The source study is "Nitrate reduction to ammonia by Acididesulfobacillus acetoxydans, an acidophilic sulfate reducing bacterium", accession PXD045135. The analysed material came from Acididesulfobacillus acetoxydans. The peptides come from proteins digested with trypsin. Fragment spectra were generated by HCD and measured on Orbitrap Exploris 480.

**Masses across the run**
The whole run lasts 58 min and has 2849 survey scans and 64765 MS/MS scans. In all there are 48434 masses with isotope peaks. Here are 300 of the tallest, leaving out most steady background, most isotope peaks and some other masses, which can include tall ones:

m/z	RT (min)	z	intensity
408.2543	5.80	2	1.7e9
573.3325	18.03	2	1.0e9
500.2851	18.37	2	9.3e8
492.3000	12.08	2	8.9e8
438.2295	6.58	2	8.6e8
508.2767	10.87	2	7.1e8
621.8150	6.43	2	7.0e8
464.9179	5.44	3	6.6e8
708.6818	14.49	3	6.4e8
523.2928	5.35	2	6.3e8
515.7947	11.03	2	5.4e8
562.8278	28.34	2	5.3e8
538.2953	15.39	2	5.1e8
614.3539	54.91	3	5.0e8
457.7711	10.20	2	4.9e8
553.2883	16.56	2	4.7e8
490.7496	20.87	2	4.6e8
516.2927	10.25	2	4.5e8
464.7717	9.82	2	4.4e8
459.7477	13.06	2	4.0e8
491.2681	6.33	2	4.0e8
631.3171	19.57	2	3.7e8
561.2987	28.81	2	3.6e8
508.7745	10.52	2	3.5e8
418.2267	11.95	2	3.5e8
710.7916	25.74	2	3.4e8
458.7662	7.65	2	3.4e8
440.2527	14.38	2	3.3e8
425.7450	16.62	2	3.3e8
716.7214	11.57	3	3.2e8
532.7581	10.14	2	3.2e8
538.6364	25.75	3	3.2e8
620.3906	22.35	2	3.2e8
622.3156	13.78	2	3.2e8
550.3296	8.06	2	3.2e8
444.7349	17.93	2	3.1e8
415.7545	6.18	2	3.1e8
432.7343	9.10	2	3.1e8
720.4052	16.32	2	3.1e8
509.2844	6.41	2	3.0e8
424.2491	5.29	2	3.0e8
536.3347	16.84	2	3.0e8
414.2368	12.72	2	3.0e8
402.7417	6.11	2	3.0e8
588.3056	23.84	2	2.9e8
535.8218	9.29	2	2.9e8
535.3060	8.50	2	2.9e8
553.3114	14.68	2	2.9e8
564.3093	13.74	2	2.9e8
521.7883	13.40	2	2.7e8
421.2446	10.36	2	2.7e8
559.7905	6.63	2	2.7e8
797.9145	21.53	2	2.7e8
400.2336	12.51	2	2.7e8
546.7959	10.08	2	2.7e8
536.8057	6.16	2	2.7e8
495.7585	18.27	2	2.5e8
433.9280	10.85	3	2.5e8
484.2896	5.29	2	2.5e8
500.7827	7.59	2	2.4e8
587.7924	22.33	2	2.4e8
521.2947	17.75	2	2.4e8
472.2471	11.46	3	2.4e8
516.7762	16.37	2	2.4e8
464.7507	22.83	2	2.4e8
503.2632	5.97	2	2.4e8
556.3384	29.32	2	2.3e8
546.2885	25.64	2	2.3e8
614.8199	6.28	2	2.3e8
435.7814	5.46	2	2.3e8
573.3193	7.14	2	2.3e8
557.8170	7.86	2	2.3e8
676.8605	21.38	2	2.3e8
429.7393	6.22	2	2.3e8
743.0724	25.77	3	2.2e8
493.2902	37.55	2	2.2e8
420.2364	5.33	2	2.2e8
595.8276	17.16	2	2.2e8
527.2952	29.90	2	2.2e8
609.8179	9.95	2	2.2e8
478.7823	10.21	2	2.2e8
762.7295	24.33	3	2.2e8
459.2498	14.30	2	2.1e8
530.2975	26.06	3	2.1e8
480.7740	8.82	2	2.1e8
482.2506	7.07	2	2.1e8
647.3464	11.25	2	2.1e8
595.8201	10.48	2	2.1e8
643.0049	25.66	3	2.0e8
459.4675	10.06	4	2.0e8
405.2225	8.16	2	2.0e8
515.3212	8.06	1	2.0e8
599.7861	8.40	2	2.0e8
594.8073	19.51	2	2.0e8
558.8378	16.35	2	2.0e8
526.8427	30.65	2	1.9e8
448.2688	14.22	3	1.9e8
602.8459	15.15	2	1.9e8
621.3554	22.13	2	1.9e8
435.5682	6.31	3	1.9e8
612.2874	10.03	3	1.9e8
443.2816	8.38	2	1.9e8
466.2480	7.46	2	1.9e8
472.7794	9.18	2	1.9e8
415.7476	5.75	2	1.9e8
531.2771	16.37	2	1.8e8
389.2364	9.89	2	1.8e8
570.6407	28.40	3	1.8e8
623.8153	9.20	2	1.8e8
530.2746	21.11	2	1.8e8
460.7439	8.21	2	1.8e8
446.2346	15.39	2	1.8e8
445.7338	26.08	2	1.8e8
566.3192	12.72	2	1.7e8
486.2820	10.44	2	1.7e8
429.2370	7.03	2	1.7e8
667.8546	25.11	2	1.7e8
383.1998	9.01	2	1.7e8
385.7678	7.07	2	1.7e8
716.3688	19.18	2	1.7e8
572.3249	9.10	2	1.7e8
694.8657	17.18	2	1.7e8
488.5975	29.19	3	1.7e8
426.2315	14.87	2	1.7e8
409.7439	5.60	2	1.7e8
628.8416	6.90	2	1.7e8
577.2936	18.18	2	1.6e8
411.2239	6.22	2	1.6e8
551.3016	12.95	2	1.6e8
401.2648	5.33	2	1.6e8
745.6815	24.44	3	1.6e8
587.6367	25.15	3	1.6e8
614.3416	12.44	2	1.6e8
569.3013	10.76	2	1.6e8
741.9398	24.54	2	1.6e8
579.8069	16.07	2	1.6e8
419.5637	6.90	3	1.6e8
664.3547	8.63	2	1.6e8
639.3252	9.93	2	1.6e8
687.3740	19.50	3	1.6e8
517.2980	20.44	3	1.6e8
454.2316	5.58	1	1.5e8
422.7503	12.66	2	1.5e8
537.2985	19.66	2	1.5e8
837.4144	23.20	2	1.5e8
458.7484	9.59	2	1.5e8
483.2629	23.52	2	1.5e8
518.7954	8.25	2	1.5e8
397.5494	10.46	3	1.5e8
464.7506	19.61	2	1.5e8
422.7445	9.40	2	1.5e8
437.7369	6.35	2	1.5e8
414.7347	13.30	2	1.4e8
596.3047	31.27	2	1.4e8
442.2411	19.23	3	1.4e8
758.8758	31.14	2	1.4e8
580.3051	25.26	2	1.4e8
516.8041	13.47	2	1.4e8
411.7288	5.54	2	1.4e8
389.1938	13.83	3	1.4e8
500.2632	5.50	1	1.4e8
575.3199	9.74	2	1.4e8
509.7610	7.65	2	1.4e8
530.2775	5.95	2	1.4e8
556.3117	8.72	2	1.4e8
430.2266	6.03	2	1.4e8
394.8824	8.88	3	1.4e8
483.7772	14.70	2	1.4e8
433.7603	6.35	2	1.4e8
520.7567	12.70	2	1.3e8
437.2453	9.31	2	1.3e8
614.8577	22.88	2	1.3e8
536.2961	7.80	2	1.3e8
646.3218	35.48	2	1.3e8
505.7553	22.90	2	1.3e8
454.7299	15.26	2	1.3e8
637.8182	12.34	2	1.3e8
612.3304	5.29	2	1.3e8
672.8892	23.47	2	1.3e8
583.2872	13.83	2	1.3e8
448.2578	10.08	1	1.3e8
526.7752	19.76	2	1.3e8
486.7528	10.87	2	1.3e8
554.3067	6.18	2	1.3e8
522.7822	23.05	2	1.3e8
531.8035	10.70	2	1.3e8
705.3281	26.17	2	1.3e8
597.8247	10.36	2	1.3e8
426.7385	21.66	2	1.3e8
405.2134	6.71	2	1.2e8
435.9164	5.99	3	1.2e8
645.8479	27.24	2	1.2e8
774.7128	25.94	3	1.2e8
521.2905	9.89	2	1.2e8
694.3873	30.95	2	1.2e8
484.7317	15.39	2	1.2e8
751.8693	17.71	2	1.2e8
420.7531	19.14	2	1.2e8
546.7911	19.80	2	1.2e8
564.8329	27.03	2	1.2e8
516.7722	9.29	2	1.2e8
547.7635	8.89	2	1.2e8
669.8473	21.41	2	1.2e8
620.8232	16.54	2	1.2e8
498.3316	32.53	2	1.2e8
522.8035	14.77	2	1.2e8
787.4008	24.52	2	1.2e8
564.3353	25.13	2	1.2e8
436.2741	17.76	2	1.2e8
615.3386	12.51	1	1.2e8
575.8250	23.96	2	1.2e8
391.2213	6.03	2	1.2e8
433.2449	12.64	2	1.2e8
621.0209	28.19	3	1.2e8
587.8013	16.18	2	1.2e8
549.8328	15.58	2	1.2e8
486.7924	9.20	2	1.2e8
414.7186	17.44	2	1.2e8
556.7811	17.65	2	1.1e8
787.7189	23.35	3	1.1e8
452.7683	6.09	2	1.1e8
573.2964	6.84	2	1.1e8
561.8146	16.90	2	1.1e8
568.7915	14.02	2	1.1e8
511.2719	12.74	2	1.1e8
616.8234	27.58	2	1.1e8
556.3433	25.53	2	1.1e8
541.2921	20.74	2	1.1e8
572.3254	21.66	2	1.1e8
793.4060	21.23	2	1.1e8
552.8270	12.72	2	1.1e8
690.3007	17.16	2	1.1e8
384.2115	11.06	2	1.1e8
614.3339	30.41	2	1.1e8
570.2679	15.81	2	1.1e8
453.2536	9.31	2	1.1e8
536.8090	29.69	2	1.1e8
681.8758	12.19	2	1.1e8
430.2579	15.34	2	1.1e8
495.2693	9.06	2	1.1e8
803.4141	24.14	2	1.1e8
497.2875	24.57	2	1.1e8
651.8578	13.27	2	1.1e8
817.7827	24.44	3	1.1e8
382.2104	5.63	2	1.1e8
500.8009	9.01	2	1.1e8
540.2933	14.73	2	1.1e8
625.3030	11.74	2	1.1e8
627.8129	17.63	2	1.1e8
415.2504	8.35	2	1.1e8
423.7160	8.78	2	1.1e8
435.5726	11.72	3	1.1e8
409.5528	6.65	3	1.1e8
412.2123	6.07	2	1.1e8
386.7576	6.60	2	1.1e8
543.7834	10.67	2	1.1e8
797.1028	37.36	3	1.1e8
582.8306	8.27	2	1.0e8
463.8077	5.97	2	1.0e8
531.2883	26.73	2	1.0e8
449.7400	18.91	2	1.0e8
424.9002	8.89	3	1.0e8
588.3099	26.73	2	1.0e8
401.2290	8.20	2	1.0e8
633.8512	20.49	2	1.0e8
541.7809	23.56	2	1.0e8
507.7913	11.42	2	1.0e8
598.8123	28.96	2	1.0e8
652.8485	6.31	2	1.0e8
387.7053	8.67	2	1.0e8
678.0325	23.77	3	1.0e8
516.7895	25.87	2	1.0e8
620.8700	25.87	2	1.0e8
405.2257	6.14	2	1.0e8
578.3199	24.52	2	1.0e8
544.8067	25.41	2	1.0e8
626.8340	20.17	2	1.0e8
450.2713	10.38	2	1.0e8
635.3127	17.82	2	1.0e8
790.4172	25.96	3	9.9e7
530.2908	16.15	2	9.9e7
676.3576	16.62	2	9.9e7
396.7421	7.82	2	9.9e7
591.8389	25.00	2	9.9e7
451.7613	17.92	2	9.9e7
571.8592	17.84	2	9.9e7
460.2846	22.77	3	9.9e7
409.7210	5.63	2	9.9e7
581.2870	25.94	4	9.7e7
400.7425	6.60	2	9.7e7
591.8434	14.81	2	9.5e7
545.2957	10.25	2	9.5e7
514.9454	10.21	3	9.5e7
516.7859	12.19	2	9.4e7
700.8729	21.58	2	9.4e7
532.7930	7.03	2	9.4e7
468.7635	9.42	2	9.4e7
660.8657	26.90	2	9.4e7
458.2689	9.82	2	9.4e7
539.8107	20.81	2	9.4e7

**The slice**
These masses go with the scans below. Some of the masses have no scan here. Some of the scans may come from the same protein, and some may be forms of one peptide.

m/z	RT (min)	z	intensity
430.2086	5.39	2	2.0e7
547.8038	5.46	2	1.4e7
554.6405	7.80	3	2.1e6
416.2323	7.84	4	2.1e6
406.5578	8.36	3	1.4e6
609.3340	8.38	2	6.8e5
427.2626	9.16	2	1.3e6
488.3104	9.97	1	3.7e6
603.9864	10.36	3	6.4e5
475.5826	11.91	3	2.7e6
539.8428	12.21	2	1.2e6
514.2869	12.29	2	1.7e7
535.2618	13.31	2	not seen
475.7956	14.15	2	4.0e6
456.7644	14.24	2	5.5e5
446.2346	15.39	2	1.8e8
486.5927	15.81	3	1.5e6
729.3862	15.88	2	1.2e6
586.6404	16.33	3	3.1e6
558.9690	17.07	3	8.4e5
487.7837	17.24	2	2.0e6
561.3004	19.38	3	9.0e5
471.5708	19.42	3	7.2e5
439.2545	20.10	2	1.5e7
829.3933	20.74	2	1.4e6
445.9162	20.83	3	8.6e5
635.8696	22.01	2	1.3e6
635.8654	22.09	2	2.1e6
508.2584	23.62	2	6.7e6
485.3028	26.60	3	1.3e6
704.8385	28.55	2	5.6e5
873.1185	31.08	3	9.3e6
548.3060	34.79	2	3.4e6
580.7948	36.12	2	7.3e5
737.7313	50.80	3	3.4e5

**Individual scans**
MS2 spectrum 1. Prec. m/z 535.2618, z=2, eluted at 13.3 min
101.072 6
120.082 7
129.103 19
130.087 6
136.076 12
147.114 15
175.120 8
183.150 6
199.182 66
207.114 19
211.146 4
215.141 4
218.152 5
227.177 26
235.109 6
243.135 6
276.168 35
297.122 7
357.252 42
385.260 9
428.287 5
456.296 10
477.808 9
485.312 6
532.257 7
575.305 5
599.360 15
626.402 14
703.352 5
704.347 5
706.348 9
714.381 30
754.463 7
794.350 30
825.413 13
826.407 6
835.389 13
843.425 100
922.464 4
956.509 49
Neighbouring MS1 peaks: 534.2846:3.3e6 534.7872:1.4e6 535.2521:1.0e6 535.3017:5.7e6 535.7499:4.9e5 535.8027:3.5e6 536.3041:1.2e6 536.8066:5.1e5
Peaks accounted for: 175.120 y1+ +R, 276.168 y2+ +T, 532.257 b4+, 794.350 b6+ +FD, 120.082 F immonium, 136.076 Y immonium
Best candidate: RYPDFDTR, 0.90
Further peaks fit a co-eluting peptide: ILEDNGAPIK [z=2] - 147.114 y1+, 227.177 b2+, 357.252 y3+, 428.287 y4+, 485.312 y5+, 714.381 y7+, 843.425 y8+, 956.509 y9+

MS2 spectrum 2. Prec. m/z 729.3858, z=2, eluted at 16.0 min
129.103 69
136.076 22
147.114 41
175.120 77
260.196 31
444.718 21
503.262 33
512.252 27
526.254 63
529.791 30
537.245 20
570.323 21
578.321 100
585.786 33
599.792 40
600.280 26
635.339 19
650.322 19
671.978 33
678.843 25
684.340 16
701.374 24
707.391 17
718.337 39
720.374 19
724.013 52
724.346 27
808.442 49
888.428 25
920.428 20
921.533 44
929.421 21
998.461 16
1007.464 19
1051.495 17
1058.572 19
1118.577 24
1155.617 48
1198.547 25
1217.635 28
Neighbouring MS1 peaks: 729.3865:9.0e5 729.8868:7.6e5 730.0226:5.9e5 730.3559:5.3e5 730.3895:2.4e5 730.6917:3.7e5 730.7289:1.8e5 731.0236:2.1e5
Peaks accounted for: 147.114 y1+ +K, 260.196 y2+ +I, 570.323 y4+ +YF, 707.391 y5+ +H, 808.442 y6+ +T, 921.533 y7+ +I, 1058.572 y8+ +H, 529.791 y8++, 1155.617 y9+ +P, 578.321 y9++, 635.339 y10++ +N, 678.843 y11++ +S, 537.245 b5+, 650.322 b6+ +I, 888.428 b8+ +TH, 444.718 b8++, 1051.495 b9+ +Y, 526.254 b9++, 1198.547 b10+ +F, 599.792 b10++, 129.103 y1-H2O+, 720.374 prec-H2O++, 136.076 Y immonium
Best candidate: TSNPHITHYFIK, 0.99

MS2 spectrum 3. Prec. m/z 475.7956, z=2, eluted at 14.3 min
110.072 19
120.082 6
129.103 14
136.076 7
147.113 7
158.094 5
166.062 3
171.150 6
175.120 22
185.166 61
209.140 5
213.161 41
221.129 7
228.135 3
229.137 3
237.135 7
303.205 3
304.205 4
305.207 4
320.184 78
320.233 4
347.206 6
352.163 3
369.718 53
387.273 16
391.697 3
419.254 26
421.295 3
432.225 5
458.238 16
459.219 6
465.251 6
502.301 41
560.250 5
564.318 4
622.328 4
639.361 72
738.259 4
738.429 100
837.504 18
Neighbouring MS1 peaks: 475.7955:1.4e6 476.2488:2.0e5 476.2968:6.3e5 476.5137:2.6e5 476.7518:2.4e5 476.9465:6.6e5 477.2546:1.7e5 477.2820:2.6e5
Peaks accounted for: 175.120 y1+ +R, 387.273 y3+ +LV, 502.301 y4+ +D, 639.361 y5+ +H, 320.184 y5++, 738.429 y6+ +V, 369.718 y6++, 837.504 y7+ +V, 419.254 y7++, 213.161 b2+ +IV, 564.318 b5+ +VHD, 158.094 y1-NH3+, 622.328 y5-NH3+, 185.166 a2+, 209.140 internal VH-CO, 237.135 internal VH, 352.163 internal VHD, 465.251 internal VHDL, 110.072 H immonium
Best candidate: IVVHDLVR, 0.99

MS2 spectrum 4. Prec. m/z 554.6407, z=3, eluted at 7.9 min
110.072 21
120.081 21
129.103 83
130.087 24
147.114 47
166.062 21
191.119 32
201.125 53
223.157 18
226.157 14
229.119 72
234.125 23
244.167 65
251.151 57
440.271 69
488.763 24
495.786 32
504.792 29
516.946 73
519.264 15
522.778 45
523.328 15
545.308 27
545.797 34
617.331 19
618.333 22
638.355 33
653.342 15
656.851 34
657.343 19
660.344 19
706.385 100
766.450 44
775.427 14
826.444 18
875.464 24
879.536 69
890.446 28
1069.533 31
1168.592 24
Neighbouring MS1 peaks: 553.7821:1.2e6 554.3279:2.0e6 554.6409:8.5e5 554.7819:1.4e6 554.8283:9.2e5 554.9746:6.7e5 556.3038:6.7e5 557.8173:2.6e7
Peaks accounted for: 147.114 y1+ +K, 244.167 y2+ +P, 656.851 y11++, 706.385 y12++ +V, 516.946 y13+++ +H, 251.151 b2+ +LH, 660.344 b11++, 129.103 y1-H2O+, 130.087 y1-NH3+, 226.157 y2-H2O+, 223.157 a2+, 110.072 H immonium
Best candidate: LHVSERPEKQDVPK, 0.90
Further peaks fit a co-eluting peptide: VELKDKTFK [z=2] - 229.119 b2+, 523.328 y4+, 638.355 y5+, 766.450 y6+, 879.536 y7+

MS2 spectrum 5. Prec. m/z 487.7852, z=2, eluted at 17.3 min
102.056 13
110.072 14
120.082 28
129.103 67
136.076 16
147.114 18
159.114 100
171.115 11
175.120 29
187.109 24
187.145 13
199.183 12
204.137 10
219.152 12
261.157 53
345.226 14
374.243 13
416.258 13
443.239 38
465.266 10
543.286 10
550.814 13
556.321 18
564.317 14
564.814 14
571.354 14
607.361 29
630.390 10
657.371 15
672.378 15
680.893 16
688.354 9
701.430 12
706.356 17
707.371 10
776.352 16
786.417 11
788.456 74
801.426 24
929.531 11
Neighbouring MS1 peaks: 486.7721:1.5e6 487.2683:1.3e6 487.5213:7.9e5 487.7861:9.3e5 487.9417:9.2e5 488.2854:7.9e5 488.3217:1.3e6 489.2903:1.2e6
Peaks accounted for: 147.114 y1+ +K, 630.390 y6+, 701.430 y7+ +A, 788.456 y8+ +S, 187.109 b2+ +SV, 129.103 y1-H2O+, 159.114 a2+, 102.056 E immonium
Best candidate: SVSAELAAVK, 0.90
Further peaks fit a co-eluting peptide: TKALYVETIGNPR [z=3] - 175.120 y1+, 443.239 y4+, 556.321 y5+, 657.371 y6+, 786.417 y7+

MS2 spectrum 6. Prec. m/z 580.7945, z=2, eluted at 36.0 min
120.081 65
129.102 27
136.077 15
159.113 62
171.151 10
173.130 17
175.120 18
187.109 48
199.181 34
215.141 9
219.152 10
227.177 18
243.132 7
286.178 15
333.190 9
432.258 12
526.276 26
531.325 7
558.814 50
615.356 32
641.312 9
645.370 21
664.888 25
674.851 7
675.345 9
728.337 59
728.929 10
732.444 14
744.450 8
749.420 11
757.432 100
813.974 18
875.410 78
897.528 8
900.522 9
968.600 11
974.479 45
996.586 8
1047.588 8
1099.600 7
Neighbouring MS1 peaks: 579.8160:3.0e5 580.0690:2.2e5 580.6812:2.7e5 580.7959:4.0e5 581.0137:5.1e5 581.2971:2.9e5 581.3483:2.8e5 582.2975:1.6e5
Peaks accounted for: 175.120 y1+ +R, 526.276 y4+ +FFG, 641.312 y5+ +D, 728.337 y6+ +S, 875.410 y7+ +F, 974.479 y8+ +V, 187.109 b2+ +SV, 286.178 b3+ +V, 159.113 a2+, 120.081 F immonium
Best candidate: SVVFSDFFGR, 0.99

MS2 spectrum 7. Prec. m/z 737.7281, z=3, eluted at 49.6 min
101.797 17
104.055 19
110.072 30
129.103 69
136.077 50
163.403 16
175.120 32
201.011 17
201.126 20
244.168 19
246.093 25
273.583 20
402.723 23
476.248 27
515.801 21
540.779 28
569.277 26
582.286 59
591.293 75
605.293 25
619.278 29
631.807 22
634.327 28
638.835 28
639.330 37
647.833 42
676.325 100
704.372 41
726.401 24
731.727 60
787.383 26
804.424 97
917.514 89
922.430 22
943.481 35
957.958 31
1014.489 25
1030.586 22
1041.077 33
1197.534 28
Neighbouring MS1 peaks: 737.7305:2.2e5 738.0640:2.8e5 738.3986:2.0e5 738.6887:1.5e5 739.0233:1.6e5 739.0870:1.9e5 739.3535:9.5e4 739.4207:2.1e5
Peaks accounted for: 175.120 y1+ +R, 476.248 y4+ +ATE, 605.293 y5+ +E, 676.325 y6+ +A, 804.424 y7+ +K, 402.723 y7++, 917.514 y8+ +L, 1030.586 y9+ +L, 515.801 y9++, 246.093 b2+ +MN, 943.481 b8+, 540.779 b9++ +H, 591.293 b10++ +T, 647.833 b11++ +L, 704.372 b12++ +L, 787.383 y7-NH3+, 582.286 b10-H2O++, 638.835 b11-H2O++, 639.330 b11-NH3++, 731.727 prec-H2O+++, 104.055 M immonium, 110.072 H immonium
Best candidate: MNLADRIEHTLLKAEATER, 0.99

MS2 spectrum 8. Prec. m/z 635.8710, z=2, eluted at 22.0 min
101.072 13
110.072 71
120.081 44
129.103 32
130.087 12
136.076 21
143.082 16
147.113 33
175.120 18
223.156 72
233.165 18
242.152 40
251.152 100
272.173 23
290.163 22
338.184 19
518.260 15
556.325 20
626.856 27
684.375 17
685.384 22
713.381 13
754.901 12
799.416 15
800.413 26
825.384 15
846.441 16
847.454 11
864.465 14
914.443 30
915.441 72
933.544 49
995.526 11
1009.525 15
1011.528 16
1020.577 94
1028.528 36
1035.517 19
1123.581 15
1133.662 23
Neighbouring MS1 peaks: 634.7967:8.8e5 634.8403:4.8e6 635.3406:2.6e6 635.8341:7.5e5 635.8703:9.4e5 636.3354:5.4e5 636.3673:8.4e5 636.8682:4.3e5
Peaks accounted for: 147.113 y1+ +K, 933.544 y8+, 1020.577 y9+ +S, 1133.662 y10+ +L, 251.152 b2+ +HL, 338.184 b3+ +S, 864.465 b8+, 1011.528 b9+ +F, 129.103 y1-H2O+, 130.087 y1-NH3+, 223.156 a2+, 626.856 prec-H2O++, 101.072 Q immonium, 110.072 H immonium, 120.081 F immonium
Best candidate: HLSPLSQTFIK, 0.90

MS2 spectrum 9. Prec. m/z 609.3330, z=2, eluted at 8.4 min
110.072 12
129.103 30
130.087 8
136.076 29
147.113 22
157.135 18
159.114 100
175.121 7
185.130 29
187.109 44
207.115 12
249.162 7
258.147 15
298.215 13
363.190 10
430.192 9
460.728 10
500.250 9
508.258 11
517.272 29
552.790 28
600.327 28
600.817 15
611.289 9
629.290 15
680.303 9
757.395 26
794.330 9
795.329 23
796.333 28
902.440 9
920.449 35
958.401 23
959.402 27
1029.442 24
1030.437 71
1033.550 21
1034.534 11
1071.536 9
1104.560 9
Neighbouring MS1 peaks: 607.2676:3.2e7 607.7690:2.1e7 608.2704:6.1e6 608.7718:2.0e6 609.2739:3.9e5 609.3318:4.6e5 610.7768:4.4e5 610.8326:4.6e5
Peaks accounted for: 147.113 y1+ +K, 363.190 y3+ +TD, 500.250 y4+ +H, 629.290 y5+ +E, 757.395 y6+ +K, 920.449 y7+ +Y, 460.728 y7++, 1033.550 y8+ +L, 517.272 y8++, 1104.560 y9+ +A, 552.790 y9++, 185.130 b2+ +LA, 298.215 b3+ +L, 1071.536 b9+, 129.103 y1-H2O+, 130.087 y1-NH3+, 611.289 y5-H2O+, 902.440 y7-H2O+, 508.258 y8-H2O++, 157.135 a2+, 600.327 prec-H2O++, 600.817 prec-NH3++, 258.147 internal KE, 110.072 H immonium, 136.076 Y immonium
Best candidate: LALYKEHTDK, 0.99

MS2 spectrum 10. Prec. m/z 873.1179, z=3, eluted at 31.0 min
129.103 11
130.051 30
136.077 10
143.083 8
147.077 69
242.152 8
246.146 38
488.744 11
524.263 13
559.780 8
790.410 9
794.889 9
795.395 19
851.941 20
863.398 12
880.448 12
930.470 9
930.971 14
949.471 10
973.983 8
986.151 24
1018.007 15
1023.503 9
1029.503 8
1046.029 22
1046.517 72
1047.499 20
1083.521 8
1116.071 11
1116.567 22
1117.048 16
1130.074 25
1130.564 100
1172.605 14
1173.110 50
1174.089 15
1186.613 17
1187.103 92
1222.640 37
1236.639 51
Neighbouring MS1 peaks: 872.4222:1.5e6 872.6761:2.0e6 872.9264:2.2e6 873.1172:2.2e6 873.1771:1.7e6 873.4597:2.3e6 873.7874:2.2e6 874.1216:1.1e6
Peaks accounted for: 147.077 y1+ +Q, 246.146 y2+ +V, 1116.071 y23++, 863.398 b7+, 488.744 b8++ +L, 1047.499 b9+ +A, 524.263 b9++, 559.780 b10++ +A, 794.889 b15++, 930.470 b18++ +LGT, 973.983 b19++ +S, 1046.029 b21++ +SG, 1130.074 b23++ +PA, 1186.613 b24++ +L, 130.051 y1-NH3+, 1029.503 b9-H2O+, 930.971 b18++ isotope, 1116.567 y23++ isotope
Best candidate: TREFAEELAAAGADRLGTSSGPALVQ, 0.90

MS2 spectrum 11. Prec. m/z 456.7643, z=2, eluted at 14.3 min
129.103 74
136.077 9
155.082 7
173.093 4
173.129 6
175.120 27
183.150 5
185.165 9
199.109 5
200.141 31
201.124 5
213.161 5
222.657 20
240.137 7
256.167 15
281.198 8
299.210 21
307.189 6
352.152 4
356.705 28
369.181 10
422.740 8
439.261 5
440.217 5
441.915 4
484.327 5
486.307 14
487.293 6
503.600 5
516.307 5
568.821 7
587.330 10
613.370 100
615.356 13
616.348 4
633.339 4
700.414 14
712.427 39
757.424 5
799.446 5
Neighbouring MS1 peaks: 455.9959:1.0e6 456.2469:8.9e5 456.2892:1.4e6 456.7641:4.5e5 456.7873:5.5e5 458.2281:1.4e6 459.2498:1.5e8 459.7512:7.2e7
Peaks accounted for: 175.120 y1+ +R, 486.307 y4+ +TLP, 615.356 y5+ +E, 356.705 y6++ +P, 201.124 b2+ +IS, 173.129 a2+
Best candidate: ISPETLPR, 0.99

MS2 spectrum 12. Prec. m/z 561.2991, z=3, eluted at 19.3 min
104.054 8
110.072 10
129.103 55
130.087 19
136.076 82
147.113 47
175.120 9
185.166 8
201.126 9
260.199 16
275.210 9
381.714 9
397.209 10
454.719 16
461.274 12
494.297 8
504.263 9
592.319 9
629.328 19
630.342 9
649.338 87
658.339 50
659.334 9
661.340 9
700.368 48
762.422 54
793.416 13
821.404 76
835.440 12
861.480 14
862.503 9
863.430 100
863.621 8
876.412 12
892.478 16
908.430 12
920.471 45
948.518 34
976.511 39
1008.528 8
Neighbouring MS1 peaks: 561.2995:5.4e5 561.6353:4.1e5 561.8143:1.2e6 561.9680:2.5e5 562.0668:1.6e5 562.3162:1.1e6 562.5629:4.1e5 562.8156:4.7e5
Peaks accounted for: 147.113 y1+ +K, 275.210 y2+ +K, 461.274 y4+ +GE, 592.319 y5+ +M, 649.338 y6+ +G, 762.422 y7+ +I, 381.714 y7++, 861.480 y8+ +V, 658.339 b6+, 821.404 b7+ +Y, 920.471 b8+ +V, 129.103 y1-H2O+, 130.087 y1-NH3+, 504.263 y9-NH3++, 630.342 a6+, 892.478 a8+, 104.054 M immonium, 136.076 Y immonium
Best candidate: LREAGMYVIGMGEKK, 0.99
Further peaks fit a co-eluting peptide: RETLEAYIK [z=2] - 260.199 y2+, 494.297 y4+, 629.328 b5+, 700.368 b6+, 863.430 b7+, 976.511 b8+

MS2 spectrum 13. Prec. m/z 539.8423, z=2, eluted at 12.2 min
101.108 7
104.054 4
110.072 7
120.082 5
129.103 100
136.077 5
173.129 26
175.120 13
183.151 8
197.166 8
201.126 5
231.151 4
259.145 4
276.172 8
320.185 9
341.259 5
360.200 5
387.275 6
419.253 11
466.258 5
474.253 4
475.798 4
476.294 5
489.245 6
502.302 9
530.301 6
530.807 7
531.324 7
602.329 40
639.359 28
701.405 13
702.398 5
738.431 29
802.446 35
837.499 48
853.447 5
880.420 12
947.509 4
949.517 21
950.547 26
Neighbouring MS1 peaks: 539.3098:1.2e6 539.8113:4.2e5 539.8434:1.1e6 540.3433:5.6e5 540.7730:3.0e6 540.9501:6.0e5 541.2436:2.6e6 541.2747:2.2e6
Compared with scan 3, this peptide measures about 128.09 Da heavier. Shared peaks include scan 3's y1+, y3+, y4+, y5+, y5++, y6+, y7+ and y7++. Shifted by that mass: scan 3's b2+ to 341.259 (b3+ here).
Peaks accounted for: 175.120 y1+ +R, 387.275 y3+ +LV, 502.302 y4+ +D, 639.359 y5+ +H, 320.185 y5++, 738.431 y6+ +V, 837.499 y7+ +V, 419.253 y7++, 475.798 y8++ +I, 341.259 b3+ +KIV, 101.108 a1+, 531.324 prec-NH3++, 110.072 H immonium
Best candidate: KIVVHDLVR, 0.99
Further peaks fit a co-eluting peptide: KFTVIEANR [z=2] - 276.172 b2+, 360.200 y3+, 476.294 b4+, 489.245 y4+, 602.329 y5+, 802.446 y7+, 949.517 y8+

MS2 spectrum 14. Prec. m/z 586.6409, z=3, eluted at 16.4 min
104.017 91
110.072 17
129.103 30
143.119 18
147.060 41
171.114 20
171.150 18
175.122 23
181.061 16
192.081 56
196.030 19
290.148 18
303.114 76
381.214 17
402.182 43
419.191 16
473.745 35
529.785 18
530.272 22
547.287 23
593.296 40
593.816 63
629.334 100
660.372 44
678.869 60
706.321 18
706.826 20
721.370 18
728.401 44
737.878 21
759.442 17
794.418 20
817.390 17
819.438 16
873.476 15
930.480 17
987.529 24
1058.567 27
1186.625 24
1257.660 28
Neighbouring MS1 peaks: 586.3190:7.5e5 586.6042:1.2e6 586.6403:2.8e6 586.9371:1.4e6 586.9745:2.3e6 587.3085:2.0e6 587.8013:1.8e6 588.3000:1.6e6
Peaks accounted for: 1186.625 y9+, 593.816 y9++, 1257.660 y10+ +A, 629.334 y10++, 678.869 y11++ +V, 129.103 y1-H2O+
Best candidate: DAGASVAEIWPDRRSK, 0.60; else anything else, 0.40

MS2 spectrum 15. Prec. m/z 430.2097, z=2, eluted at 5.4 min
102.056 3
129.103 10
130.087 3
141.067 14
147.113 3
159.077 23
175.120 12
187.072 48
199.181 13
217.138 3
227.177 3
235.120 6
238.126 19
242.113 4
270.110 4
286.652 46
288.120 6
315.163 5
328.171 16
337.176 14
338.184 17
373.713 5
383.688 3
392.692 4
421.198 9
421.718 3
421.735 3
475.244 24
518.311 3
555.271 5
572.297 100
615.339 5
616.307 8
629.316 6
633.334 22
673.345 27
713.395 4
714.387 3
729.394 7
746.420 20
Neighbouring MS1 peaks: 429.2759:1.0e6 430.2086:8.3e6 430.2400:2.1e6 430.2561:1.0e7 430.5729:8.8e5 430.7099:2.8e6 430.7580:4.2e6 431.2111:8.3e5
Peaks accounted for: 175.120 y1+ +R, 338.184 y2+ +Y, 475.244 y3+ +H, 572.297 y4+ +P, 286.652 y4++, 673.345 y5+ +T, 337.176 y5++, 187.072 b2+ +GE, 288.120 b3+ +T, 555.271 y4-NH3+, 328.171 y5-H2O++, 392.692 y6-H2O++, 270.110 b3-H2O+, 159.077 a2+, 235.120 internal PH, 102.056 E immonium
Best candidate: GETPHYR, 0.99
Further peaks fit a co-eluting peptide: LLDRTNK [z=2] - 147.113 y1+, 227.177 b2+, 518.311 y4+, 633.334 y5+, 713.395 b6+, 746.420 y6+

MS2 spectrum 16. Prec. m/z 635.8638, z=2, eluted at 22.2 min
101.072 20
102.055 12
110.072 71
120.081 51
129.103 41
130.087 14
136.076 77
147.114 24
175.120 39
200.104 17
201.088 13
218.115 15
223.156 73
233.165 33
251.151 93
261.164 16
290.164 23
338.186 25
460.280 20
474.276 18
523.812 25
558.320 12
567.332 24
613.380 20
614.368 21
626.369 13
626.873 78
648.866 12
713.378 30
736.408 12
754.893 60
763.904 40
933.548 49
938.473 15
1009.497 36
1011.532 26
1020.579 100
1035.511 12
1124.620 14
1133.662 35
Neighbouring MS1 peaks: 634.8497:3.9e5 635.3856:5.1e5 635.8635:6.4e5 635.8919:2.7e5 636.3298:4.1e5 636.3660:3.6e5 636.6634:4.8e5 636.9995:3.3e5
The same precursor as scan 8 and at about the same time. The peaks in common include that scan's b2+, b3+, b9+, y1+, y8+, y9+ and y10+.
Peaks accounted for: 147.114 y1+ +K, 933.548 y8+, 1020.579 y9+ +S, 1133.662 y10+ +L, 567.332 y10++, 251.151 b2+ +HL, 338.186 b3+ +S, 1011.532 b9+, 1124.620 b10+ +I, 129.103 y1-H2O+, 130.087 y1-NH3+, 223.156 a2+, 101.072 Q immonium, 110.072 H immonium, 120.081 F immonium
Best candidate: HLSPLSQTFIK, 0.99

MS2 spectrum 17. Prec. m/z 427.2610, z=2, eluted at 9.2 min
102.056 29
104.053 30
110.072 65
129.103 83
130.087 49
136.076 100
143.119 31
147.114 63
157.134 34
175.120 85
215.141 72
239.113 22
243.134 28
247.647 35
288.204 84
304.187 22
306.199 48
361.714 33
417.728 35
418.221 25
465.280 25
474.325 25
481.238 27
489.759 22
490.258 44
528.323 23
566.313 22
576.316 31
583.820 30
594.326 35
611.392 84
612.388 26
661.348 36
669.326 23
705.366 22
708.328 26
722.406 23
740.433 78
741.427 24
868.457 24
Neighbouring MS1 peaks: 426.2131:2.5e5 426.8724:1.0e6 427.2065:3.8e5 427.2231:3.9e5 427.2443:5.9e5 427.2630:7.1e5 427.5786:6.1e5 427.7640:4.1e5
Peaks accounted for: 147.114 y1+ +K, 474.325 y4+ +TLL, 611.392 y5+ +H, 306.199 y5++, 740.433 y6+ +E, 243.134 b2+ +IE, 481.238 b4+ +HT, 594.326 b5+ +L, 129.103 y1-H2O+, 130.087 y1-NH3+, 722.406 y6-H2O+, 361.714 y6-H2O++, 576.316 b5-H2O+, 215.141 a2+, 239.113 internal HT, 102.056 E immonium, 110.072 H immonium
Best candidate: IEHTLLK, 0.99

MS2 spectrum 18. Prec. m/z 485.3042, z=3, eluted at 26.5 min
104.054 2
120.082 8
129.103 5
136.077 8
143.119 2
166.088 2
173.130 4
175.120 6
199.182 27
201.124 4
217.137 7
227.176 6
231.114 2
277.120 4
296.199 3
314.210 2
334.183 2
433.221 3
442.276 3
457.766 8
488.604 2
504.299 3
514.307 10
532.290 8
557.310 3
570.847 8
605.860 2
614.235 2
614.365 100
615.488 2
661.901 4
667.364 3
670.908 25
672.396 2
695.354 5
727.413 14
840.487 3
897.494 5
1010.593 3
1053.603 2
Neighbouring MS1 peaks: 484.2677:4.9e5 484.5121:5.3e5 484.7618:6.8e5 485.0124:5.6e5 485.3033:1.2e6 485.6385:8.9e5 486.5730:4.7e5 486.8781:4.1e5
Peaks accounted for: 175.120 y1+ +R, 457.766 y8++, 514.307 y9++ +L, 570.847 y10++ +L, 614.365 y11++ +S, 670.908 y12++ +I, 227.176 b2+ +II, 314.210 b3+ +S, 897.494 y8-NH3+, 661.901 y12-H2O++, 296.199 b3-H2O+, 199.182 a2+, 173.130 internal IS-CO, 201.124 internal IS
Best candidate: IISLLGRENVLAR, 0.99

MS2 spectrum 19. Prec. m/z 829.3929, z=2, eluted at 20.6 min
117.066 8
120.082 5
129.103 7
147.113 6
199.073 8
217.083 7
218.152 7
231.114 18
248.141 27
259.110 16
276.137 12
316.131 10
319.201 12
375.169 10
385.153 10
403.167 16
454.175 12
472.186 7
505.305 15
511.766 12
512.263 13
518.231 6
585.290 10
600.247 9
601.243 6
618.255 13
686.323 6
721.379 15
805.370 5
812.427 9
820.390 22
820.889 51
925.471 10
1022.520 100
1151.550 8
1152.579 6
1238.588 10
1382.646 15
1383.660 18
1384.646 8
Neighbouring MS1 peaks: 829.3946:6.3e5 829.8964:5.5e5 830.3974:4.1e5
Peaks accounted for: 147.113 y1+ +K, 218.152 y2+ +A, 319.201 y3+ +T, 505.305 y5+ +SV, 721.379 y7+ +SE, 925.471 y9+ +GF, 1022.520 y10+ +P, 511.766 y10++, 1151.550 y11+ +E, 1238.588 y12+ +S, 1382.646 y14+ +GS, 276.137 b2+ +QF, 129.103 y1-H2O+, 259.110 b2-NH3+, 316.131 b3-NH3+, 403.167 b4-NH3+, 618.255 b6-H2O+, 248.141 a2+, 820.390 prec-H2O++, 820.889 prec-NH3++, 199.073 internal SE-H2O, 217.083 internal SE, 518.231 internal PGFSE, 120.082 F immonium, 1383.660 y14+ isotope
Best candidate: QFGSSEPGFSESVTAK, 0.99

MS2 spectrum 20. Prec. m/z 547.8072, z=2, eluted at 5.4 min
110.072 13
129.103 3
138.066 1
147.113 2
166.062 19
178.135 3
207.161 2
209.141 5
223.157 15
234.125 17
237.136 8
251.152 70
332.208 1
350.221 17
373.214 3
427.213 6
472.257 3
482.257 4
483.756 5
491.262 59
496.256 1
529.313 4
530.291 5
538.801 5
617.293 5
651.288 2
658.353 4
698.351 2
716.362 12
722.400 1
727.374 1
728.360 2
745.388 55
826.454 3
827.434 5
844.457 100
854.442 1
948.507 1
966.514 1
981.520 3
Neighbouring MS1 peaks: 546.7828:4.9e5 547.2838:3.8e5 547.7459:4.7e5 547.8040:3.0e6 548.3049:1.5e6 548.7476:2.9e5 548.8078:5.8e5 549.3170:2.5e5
Peaks accounted for: 147.113 y1+ +K, 373.214 y3+ +PE, 529.313 y4+ +R, 658.353 y5+ +E, 745.388 y6+ +S, 844.457 y7+ +V, 981.520 y8+ +H, 491.262 y8++, 251.152 b2+ +LH, 350.221 b3+ +V, 722.400 b6+ +SER, 129.103 y1-H2O+, 727.374 y6-H2O+, 728.360 y6-NH3+, 826.454 y7-H2O+, 827.434 y7-NH3+, 482.257 y8-H2O++, 332.208 b3-H2O+, 223.157 a2+, 538.801 prec-H2O++, 209.141 internal HV-CO, 237.136 internal HV, 472.257 internal VSER, 110.072 H immonium
Best candidate: LHVSERPEK, 0.99

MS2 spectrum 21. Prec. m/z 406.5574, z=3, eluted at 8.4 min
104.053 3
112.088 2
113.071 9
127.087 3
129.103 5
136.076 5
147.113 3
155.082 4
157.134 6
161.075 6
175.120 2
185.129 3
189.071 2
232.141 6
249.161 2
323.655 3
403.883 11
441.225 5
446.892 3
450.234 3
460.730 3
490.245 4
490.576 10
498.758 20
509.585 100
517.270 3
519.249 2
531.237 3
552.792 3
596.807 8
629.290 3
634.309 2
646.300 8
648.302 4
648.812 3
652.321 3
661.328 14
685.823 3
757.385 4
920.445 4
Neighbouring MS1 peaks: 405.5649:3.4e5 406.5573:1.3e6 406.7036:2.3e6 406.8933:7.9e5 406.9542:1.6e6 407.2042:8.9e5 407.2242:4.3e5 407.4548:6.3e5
Same neutral mass as scan 9, at another charge and at about the same time. Recurring here: scan 9's b2+, y1+, y5+, y6+, y7+, y7++, y8++ and y9++.
Peaks accounted for: 147.113 y1+ +K, 629.290 y5+, 757.385 y6+ +K, 920.445 y7+ +Y, 460.730 y7++, 517.270 y8++ +L, 552.792 y9++ +A, 185.129 b2+ +LA, 129.103 y1-H2O+, 157.134 a2+, 136.076 Y immonium
Best candidate: LALYKEHTDK, 0.90

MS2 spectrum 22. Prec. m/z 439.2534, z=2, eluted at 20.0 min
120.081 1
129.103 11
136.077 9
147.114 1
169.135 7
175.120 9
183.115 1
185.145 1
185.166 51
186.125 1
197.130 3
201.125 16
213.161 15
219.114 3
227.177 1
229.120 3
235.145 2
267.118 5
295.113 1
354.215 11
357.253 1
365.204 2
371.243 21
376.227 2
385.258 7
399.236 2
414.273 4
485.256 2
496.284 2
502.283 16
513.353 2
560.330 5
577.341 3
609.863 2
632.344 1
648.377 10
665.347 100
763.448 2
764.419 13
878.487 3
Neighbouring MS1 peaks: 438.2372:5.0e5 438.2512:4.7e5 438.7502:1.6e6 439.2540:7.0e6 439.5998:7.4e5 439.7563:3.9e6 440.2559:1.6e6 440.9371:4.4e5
Peaks accounted for: 175.120 y1+ +R, 371.243 y3+ +PV, 502.283 y4+ +M, 665.347 y5+ +Y, 764.419 y6+ +V, 213.161 b2+ +LV, 376.227 b3+ +Y, 354.215 y3-NH3+, 485.256 y4-NH3+, 185.166 a2+, 169.135 internal PV-CO, 197.130 internal PV, 267.118 internal YM-CO, 295.113 internal YM, 136.077 Y immonium
Best candidate: LVYMPVR, 0.99

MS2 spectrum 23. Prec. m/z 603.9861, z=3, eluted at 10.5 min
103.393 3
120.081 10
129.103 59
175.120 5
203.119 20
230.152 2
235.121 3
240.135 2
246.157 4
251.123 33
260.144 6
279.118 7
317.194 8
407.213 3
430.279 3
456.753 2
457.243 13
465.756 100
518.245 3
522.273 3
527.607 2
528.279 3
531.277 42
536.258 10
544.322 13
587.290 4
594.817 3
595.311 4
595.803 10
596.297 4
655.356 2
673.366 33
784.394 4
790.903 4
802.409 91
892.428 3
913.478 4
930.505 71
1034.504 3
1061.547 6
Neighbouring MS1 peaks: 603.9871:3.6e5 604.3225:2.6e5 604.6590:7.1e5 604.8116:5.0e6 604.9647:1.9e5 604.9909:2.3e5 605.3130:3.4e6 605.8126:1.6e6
Peaks accounted for: no assignments
Best candidate: unassigned
A peptide near this m/z would explain some peaks: FMKEENIAAR [z=2] - 175.120 y1+, 246.157 y2+, 279.118 b2+, 317.194 y3+, 407.213 b3+, 430.279 y4+, 536.258 b4+, 544.322 y5+, 673.366 y6+, 802.409 y7+, 892.428 b7+, 930.505 y8+, 1034.504 b9+, 1061.547 y9+

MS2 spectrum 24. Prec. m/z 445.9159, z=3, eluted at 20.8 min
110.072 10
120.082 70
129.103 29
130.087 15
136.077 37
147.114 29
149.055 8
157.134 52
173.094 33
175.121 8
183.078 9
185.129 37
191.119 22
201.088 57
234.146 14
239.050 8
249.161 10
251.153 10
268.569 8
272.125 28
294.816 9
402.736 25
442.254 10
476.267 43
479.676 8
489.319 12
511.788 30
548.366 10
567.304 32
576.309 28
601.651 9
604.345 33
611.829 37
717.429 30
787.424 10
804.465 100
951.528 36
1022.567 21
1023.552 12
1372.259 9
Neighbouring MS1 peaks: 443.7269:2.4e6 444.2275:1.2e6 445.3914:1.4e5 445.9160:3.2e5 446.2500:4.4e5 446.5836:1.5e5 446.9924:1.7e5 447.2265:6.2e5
Peaks accounted for: 147.114 y1+ +K, 234.146 y2+ +S, 489.319 y4+ +RV, 604.345 y5+ +D, 717.429 y6+ +L, 804.465 y7+ +S, 402.736 y7++, 951.528 y8+ +F, 476.267 y8++, 1022.567 y9+ +A, 511.788 y9++, 576.309 y10++ +E, 611.829 y11++ +A, 185.129 b2+ +LA, 129.103 y1-H2O+, 130.087 y1-NH3+, 567.304 y10-H2O++, 157.134 a2+, 173.094 internal AE-CO, 183.078 internal AE-H2O, 201.088 internal AE, 272.125 internal AEA, 120.082 F immonium
Best candidate: LAEAFSLDRVSK, 0.99

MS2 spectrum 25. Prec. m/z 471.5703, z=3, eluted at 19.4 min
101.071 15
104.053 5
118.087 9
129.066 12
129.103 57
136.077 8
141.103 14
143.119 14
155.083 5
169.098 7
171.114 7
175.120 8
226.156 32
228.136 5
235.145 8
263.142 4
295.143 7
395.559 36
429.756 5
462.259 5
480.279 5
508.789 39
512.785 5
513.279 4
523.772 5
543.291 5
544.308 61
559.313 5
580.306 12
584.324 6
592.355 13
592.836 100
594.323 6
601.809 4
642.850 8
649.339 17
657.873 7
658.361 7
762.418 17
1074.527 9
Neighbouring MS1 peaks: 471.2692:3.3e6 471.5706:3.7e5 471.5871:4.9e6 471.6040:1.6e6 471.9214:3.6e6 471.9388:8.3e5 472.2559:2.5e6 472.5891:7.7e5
Peaks accounted for: 649.339 y6+, 762.418 y7+ +I, 512.785 y9++ +YV, 129.103 y1-H2O+, 104.053 M immonium, 136.077 Y immonium
Best candidate: EAGMYVIGMGEKK, 0.90

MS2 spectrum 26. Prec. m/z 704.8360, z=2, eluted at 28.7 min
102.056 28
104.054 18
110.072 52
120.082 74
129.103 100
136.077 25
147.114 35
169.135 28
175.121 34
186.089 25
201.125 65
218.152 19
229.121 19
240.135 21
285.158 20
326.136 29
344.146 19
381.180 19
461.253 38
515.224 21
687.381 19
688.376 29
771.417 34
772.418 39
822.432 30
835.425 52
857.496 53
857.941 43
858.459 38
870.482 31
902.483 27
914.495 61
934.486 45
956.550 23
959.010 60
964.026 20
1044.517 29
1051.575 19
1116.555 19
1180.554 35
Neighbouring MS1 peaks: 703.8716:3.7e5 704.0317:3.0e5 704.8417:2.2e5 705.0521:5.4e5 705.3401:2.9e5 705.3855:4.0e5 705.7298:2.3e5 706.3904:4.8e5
Peaks accounted for: 147.114 y1+ +K, 218.152 y2+ +A, 461.253 y4+ +GW, 688.376 y6+ +NL, 835.425 y7+ +M[+15.9949], 934.486 y8+ +V, 1180.554 y10+ +DM, 229.121 b2+ +EV, 344.146 b3+ +D, 129.103 y1-H2O+, 771.417 y7-CH4SO+, 870.482 y8-CH4SO+, 1116.555 y10-CH4SO+, 326.136 b3-H2O+, 102.056 a1+, 201.125 a2+, 285.158 internal NLG, 104.054 M immonium
Best candidate: EVDMVM[+15.9949]NLGWAK, 0.99

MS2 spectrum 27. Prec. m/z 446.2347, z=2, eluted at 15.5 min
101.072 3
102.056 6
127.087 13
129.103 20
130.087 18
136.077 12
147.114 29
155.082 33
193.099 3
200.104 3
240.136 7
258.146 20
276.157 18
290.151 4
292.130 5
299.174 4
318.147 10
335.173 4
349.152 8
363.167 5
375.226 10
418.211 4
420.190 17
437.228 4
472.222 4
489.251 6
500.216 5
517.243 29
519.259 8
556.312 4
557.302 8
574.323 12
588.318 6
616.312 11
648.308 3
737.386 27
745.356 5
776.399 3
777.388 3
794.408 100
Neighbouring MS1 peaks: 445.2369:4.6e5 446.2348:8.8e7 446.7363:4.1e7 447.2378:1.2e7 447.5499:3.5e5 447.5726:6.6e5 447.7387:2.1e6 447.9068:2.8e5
Peaks accounted for: no assignments
Best candidate: no reliable match

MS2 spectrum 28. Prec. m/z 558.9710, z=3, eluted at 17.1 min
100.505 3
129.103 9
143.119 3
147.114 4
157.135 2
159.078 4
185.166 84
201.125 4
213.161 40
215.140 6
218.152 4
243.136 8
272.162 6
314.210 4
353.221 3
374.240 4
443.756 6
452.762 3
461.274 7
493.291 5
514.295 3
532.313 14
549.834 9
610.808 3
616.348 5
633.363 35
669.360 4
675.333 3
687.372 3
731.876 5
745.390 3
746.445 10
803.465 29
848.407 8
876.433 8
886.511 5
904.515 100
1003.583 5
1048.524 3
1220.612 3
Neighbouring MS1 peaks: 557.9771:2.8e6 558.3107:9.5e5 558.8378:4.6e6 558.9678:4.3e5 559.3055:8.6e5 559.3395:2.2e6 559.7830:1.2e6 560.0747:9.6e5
Peaks accounted for: 147.114 y1+ +K, 848.407 y7+, 1048.524 y9+ +SL, 1220.612 y11+ +TA, 610.808 y11++, 675.333 y12++ +E, 731.876 y13++ +I, 213.161 b2+ +VI, 129.103 y1-H2O+, 185.166 a2+, 272.162 internal ASL
Best candidate: VIIETASLGEEEKEK, 0.90
Further peaks fit a co-eluting peptide: LVTGLTASGVAK [z=2] - 218.152 y2+, 314.210 b3+, 374.240 y4+, 461.274 y5+, 532.313 y6+, 633.363 y7+, 746.445 y8+, 803.465 y9+, 904.515 y10+, 1003.583 y11+

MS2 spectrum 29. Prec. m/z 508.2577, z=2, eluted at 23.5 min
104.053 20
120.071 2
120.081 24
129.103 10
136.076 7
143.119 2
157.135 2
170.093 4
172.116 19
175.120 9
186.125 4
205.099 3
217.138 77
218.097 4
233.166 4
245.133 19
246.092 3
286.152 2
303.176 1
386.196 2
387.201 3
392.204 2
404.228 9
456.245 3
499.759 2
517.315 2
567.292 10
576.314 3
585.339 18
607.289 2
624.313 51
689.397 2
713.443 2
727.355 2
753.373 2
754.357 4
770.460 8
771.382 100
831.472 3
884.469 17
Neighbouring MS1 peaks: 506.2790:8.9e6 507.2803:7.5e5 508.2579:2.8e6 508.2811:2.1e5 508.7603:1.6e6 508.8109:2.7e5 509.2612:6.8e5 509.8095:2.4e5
Peaks accounted for: 175.120 y1+ +R, 303.176 y2+ +Q, 404.228 y3+ +T, 567.292 y4+ +Y, 624.313 y5+ +G, 771.382 y6+ +F, 386.196 y6++, 884.469 y7+ +L, 245.133 b2+ +ML, 392.204 b3+ +F, 286.152 y2-NH3+, 387.201 y3-NH3+, 607.289 y5-NH3+, 753.373 y6-H2O+, 754.357 y6-NH3+, 217.138 a2+, 205.099 internal FG, 104.053 M immonium, 120.081 F immonium, 136.076 Y immonium
Best candidate: MLFGYTQR, 0.99

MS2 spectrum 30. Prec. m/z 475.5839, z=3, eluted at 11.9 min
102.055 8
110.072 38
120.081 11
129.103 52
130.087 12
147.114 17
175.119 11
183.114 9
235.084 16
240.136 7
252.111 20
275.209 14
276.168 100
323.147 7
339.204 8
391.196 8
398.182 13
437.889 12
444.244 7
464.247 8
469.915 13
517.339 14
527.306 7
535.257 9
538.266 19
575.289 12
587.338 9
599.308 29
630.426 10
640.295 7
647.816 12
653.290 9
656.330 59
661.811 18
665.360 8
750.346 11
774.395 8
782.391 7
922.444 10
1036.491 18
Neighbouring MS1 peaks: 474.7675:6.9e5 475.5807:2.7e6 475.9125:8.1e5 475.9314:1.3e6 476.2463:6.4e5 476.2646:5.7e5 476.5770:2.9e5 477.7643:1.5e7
Peaks accounted for: 175.119 y1+ +R, 276.168 y2+ +T, 391.196 y3+ +D, 538.266 y4+ +F, 653.290 y5+ +D, 750.346 y6+ +P, 535.257 y8++ +RY, 599.308 y9++ +K, 656.330 y10++ +N, 437.889 y10+++, 444.244 b7++, 575.289 b9++ +FD, 647.816 y10-NH3++, 339.204 b3-NH3+, 469.915 prec-NH3+++, 120.081 F immonium
Best candidate: LNKRYPDFDTR, 0.99

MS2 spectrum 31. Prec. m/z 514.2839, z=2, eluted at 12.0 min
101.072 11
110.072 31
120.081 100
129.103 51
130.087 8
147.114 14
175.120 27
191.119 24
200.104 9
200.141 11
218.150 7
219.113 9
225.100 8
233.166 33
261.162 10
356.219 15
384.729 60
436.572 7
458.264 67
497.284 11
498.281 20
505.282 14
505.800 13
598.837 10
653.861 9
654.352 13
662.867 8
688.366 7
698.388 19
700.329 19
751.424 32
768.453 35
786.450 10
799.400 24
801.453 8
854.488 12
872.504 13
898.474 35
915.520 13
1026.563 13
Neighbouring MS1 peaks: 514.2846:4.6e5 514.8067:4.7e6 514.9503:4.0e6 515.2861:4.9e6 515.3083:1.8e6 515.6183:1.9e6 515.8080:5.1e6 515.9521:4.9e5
Peaks accounted for: 147.114 y1+ +K, 218.150 y2+ +A, 225.100 b2+ +HS, 129.103 y1-H2O+, 130.087 y1-NH3+, 200.141 y2-H2O+, 786.450 y7-NH3+, 872.504 y8-H2O+, 505.282 prec-H2O++, 110.072 H immonium, 120.081 F immonium
Best candidate: HSFEPIVAK, 0.90

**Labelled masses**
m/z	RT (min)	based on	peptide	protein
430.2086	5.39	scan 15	GETPHYR	gltX
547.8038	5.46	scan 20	LHVSERPEK	Maebl (A0A8S0WQ07)
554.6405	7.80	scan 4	LHVSERPEKQDVPK	Maebl (A0A8S0WQ07)
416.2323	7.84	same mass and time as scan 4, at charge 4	LHVSERPEKQDVPK	Maebl (A0A8S0WQ07)
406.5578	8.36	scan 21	LALYKEHTDK	gltX
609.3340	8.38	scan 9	LALYKEHTDK	gltX
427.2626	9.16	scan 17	IEHTLLK	deoC
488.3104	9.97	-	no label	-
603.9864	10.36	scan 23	no label	-
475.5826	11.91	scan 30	LNKRYPDFDTR	Maebl (A0A8S0WQ07)
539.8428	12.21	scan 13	KIVVHDLVR	gltX
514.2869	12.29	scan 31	HSFEPIVAK	Actin-like ATPase involved in cell division (A0A8S0XWT7)
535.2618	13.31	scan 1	RYPDFDTR	Maebl (A0A8S0WQ07)
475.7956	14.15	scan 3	IVVHDLVR	gltX
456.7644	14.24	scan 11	ISPETLPR	Cytidylyltransferase (A0A8S0WI83)
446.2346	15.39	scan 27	no label	-
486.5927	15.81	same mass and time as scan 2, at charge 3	TSNPHITHYFIK	Maebl (A0A8S0WQ07)
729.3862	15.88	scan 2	TSNPHITHYFIK	Maebl (A0A8S0WQ07)
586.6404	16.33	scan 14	DAGASVAEIWPDRRSK (uncertain)	Actin-like ATPase involved in cell division (A0A8S0XWT7), if the peptide is right
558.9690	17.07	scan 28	VIIETASLGEEEKEK	deoC
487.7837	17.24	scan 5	SVSAELAAVK	Cytidylyltransferase (A0A8S0WI83)
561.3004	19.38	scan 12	LREAGMYVIGMGEKK	Maebl (A0A8S0WQ07)
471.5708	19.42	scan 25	EAGMYVIGMGEKK	Maebl (A0A8S0WQ07)
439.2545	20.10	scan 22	LVYMPVR	gltX
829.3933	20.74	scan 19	QFGSSEPGFSESVTAK	Cytidylyltransferase (A0A8S0WI83)
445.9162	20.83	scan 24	LAEAFSLDRVSK	gltX
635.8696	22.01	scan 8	HLSPLSQTFIK	HTH-type transcriptional activator CmpR (A0A8S0WQX9)
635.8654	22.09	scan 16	HLSPLSQTFIK	HTH-type transcriptional activator CmpR (A0A8S0WQX9)
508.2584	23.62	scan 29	MLFGYTQR	HTH-type transcriptional activator CmpR (A0A8S0WQX9)
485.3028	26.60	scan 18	IISLLGRENVLAR	gltX
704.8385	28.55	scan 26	EVDMVM[+15.9949]NLGWAK	deoC
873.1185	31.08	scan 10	TREFAEELAAAGADRLGTSSGPALVQ	deoC
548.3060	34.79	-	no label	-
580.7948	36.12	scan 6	SVVFSDFFGR	Actin-like ATPase involved in cell division (A0A8S0XWT7)
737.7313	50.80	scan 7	MNLADRIEHTLLKAEATER	deoC

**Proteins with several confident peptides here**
- Scans 1, 2, 4, 12, 20, 25 and 30: 7 peptides of Maebl (DEACI_1944, A0A8S0WQ07). These scans cover residues 111-125, 153-166, 202-212 and 236-247 of its 253 residues.
- Scans 3, 9, 13, 15, 18, 21, 22 and 24: 7 peptides of Glutamate--tRNA ligase (gltX, A0A8S0W6P9). These scans cover residues 87-96, 124-130, 162-170, 296-307, 444-450 and 465-477 of its 490 residues.
- Scans 5, 11 and 19: 3 peptides of Cytidylyltransferase (DEACI_2066, A0A8S0WI83). These scans cover residues 132-157 and 280-287 of its 289 residues.
- Scans 6 and 31: 2 peptides of Actin-like ATPase involved in cell division (DEACI_1911, A0A8S0XWT7). These scans cover residues 271-280 and 291-299 of its 700 residues. Scan 14 may belong here too.
- Scans 7, 10, 17, 26 and 28: 5 peptides of Deoxyribose-phosphate aldolase (deoC, A0A8S0Y0U5). These scans cover residues 1-19, 87-98, 125-139 and 189-214 of its 214 residues.
- Scans 8, 16 and 29: 2 peptides of HTH-type transcriptional activator CmpR (DEACI_0236, A0A8S0WQX9). These scans cover residues 63-70 and 277-287 of its 316 residues.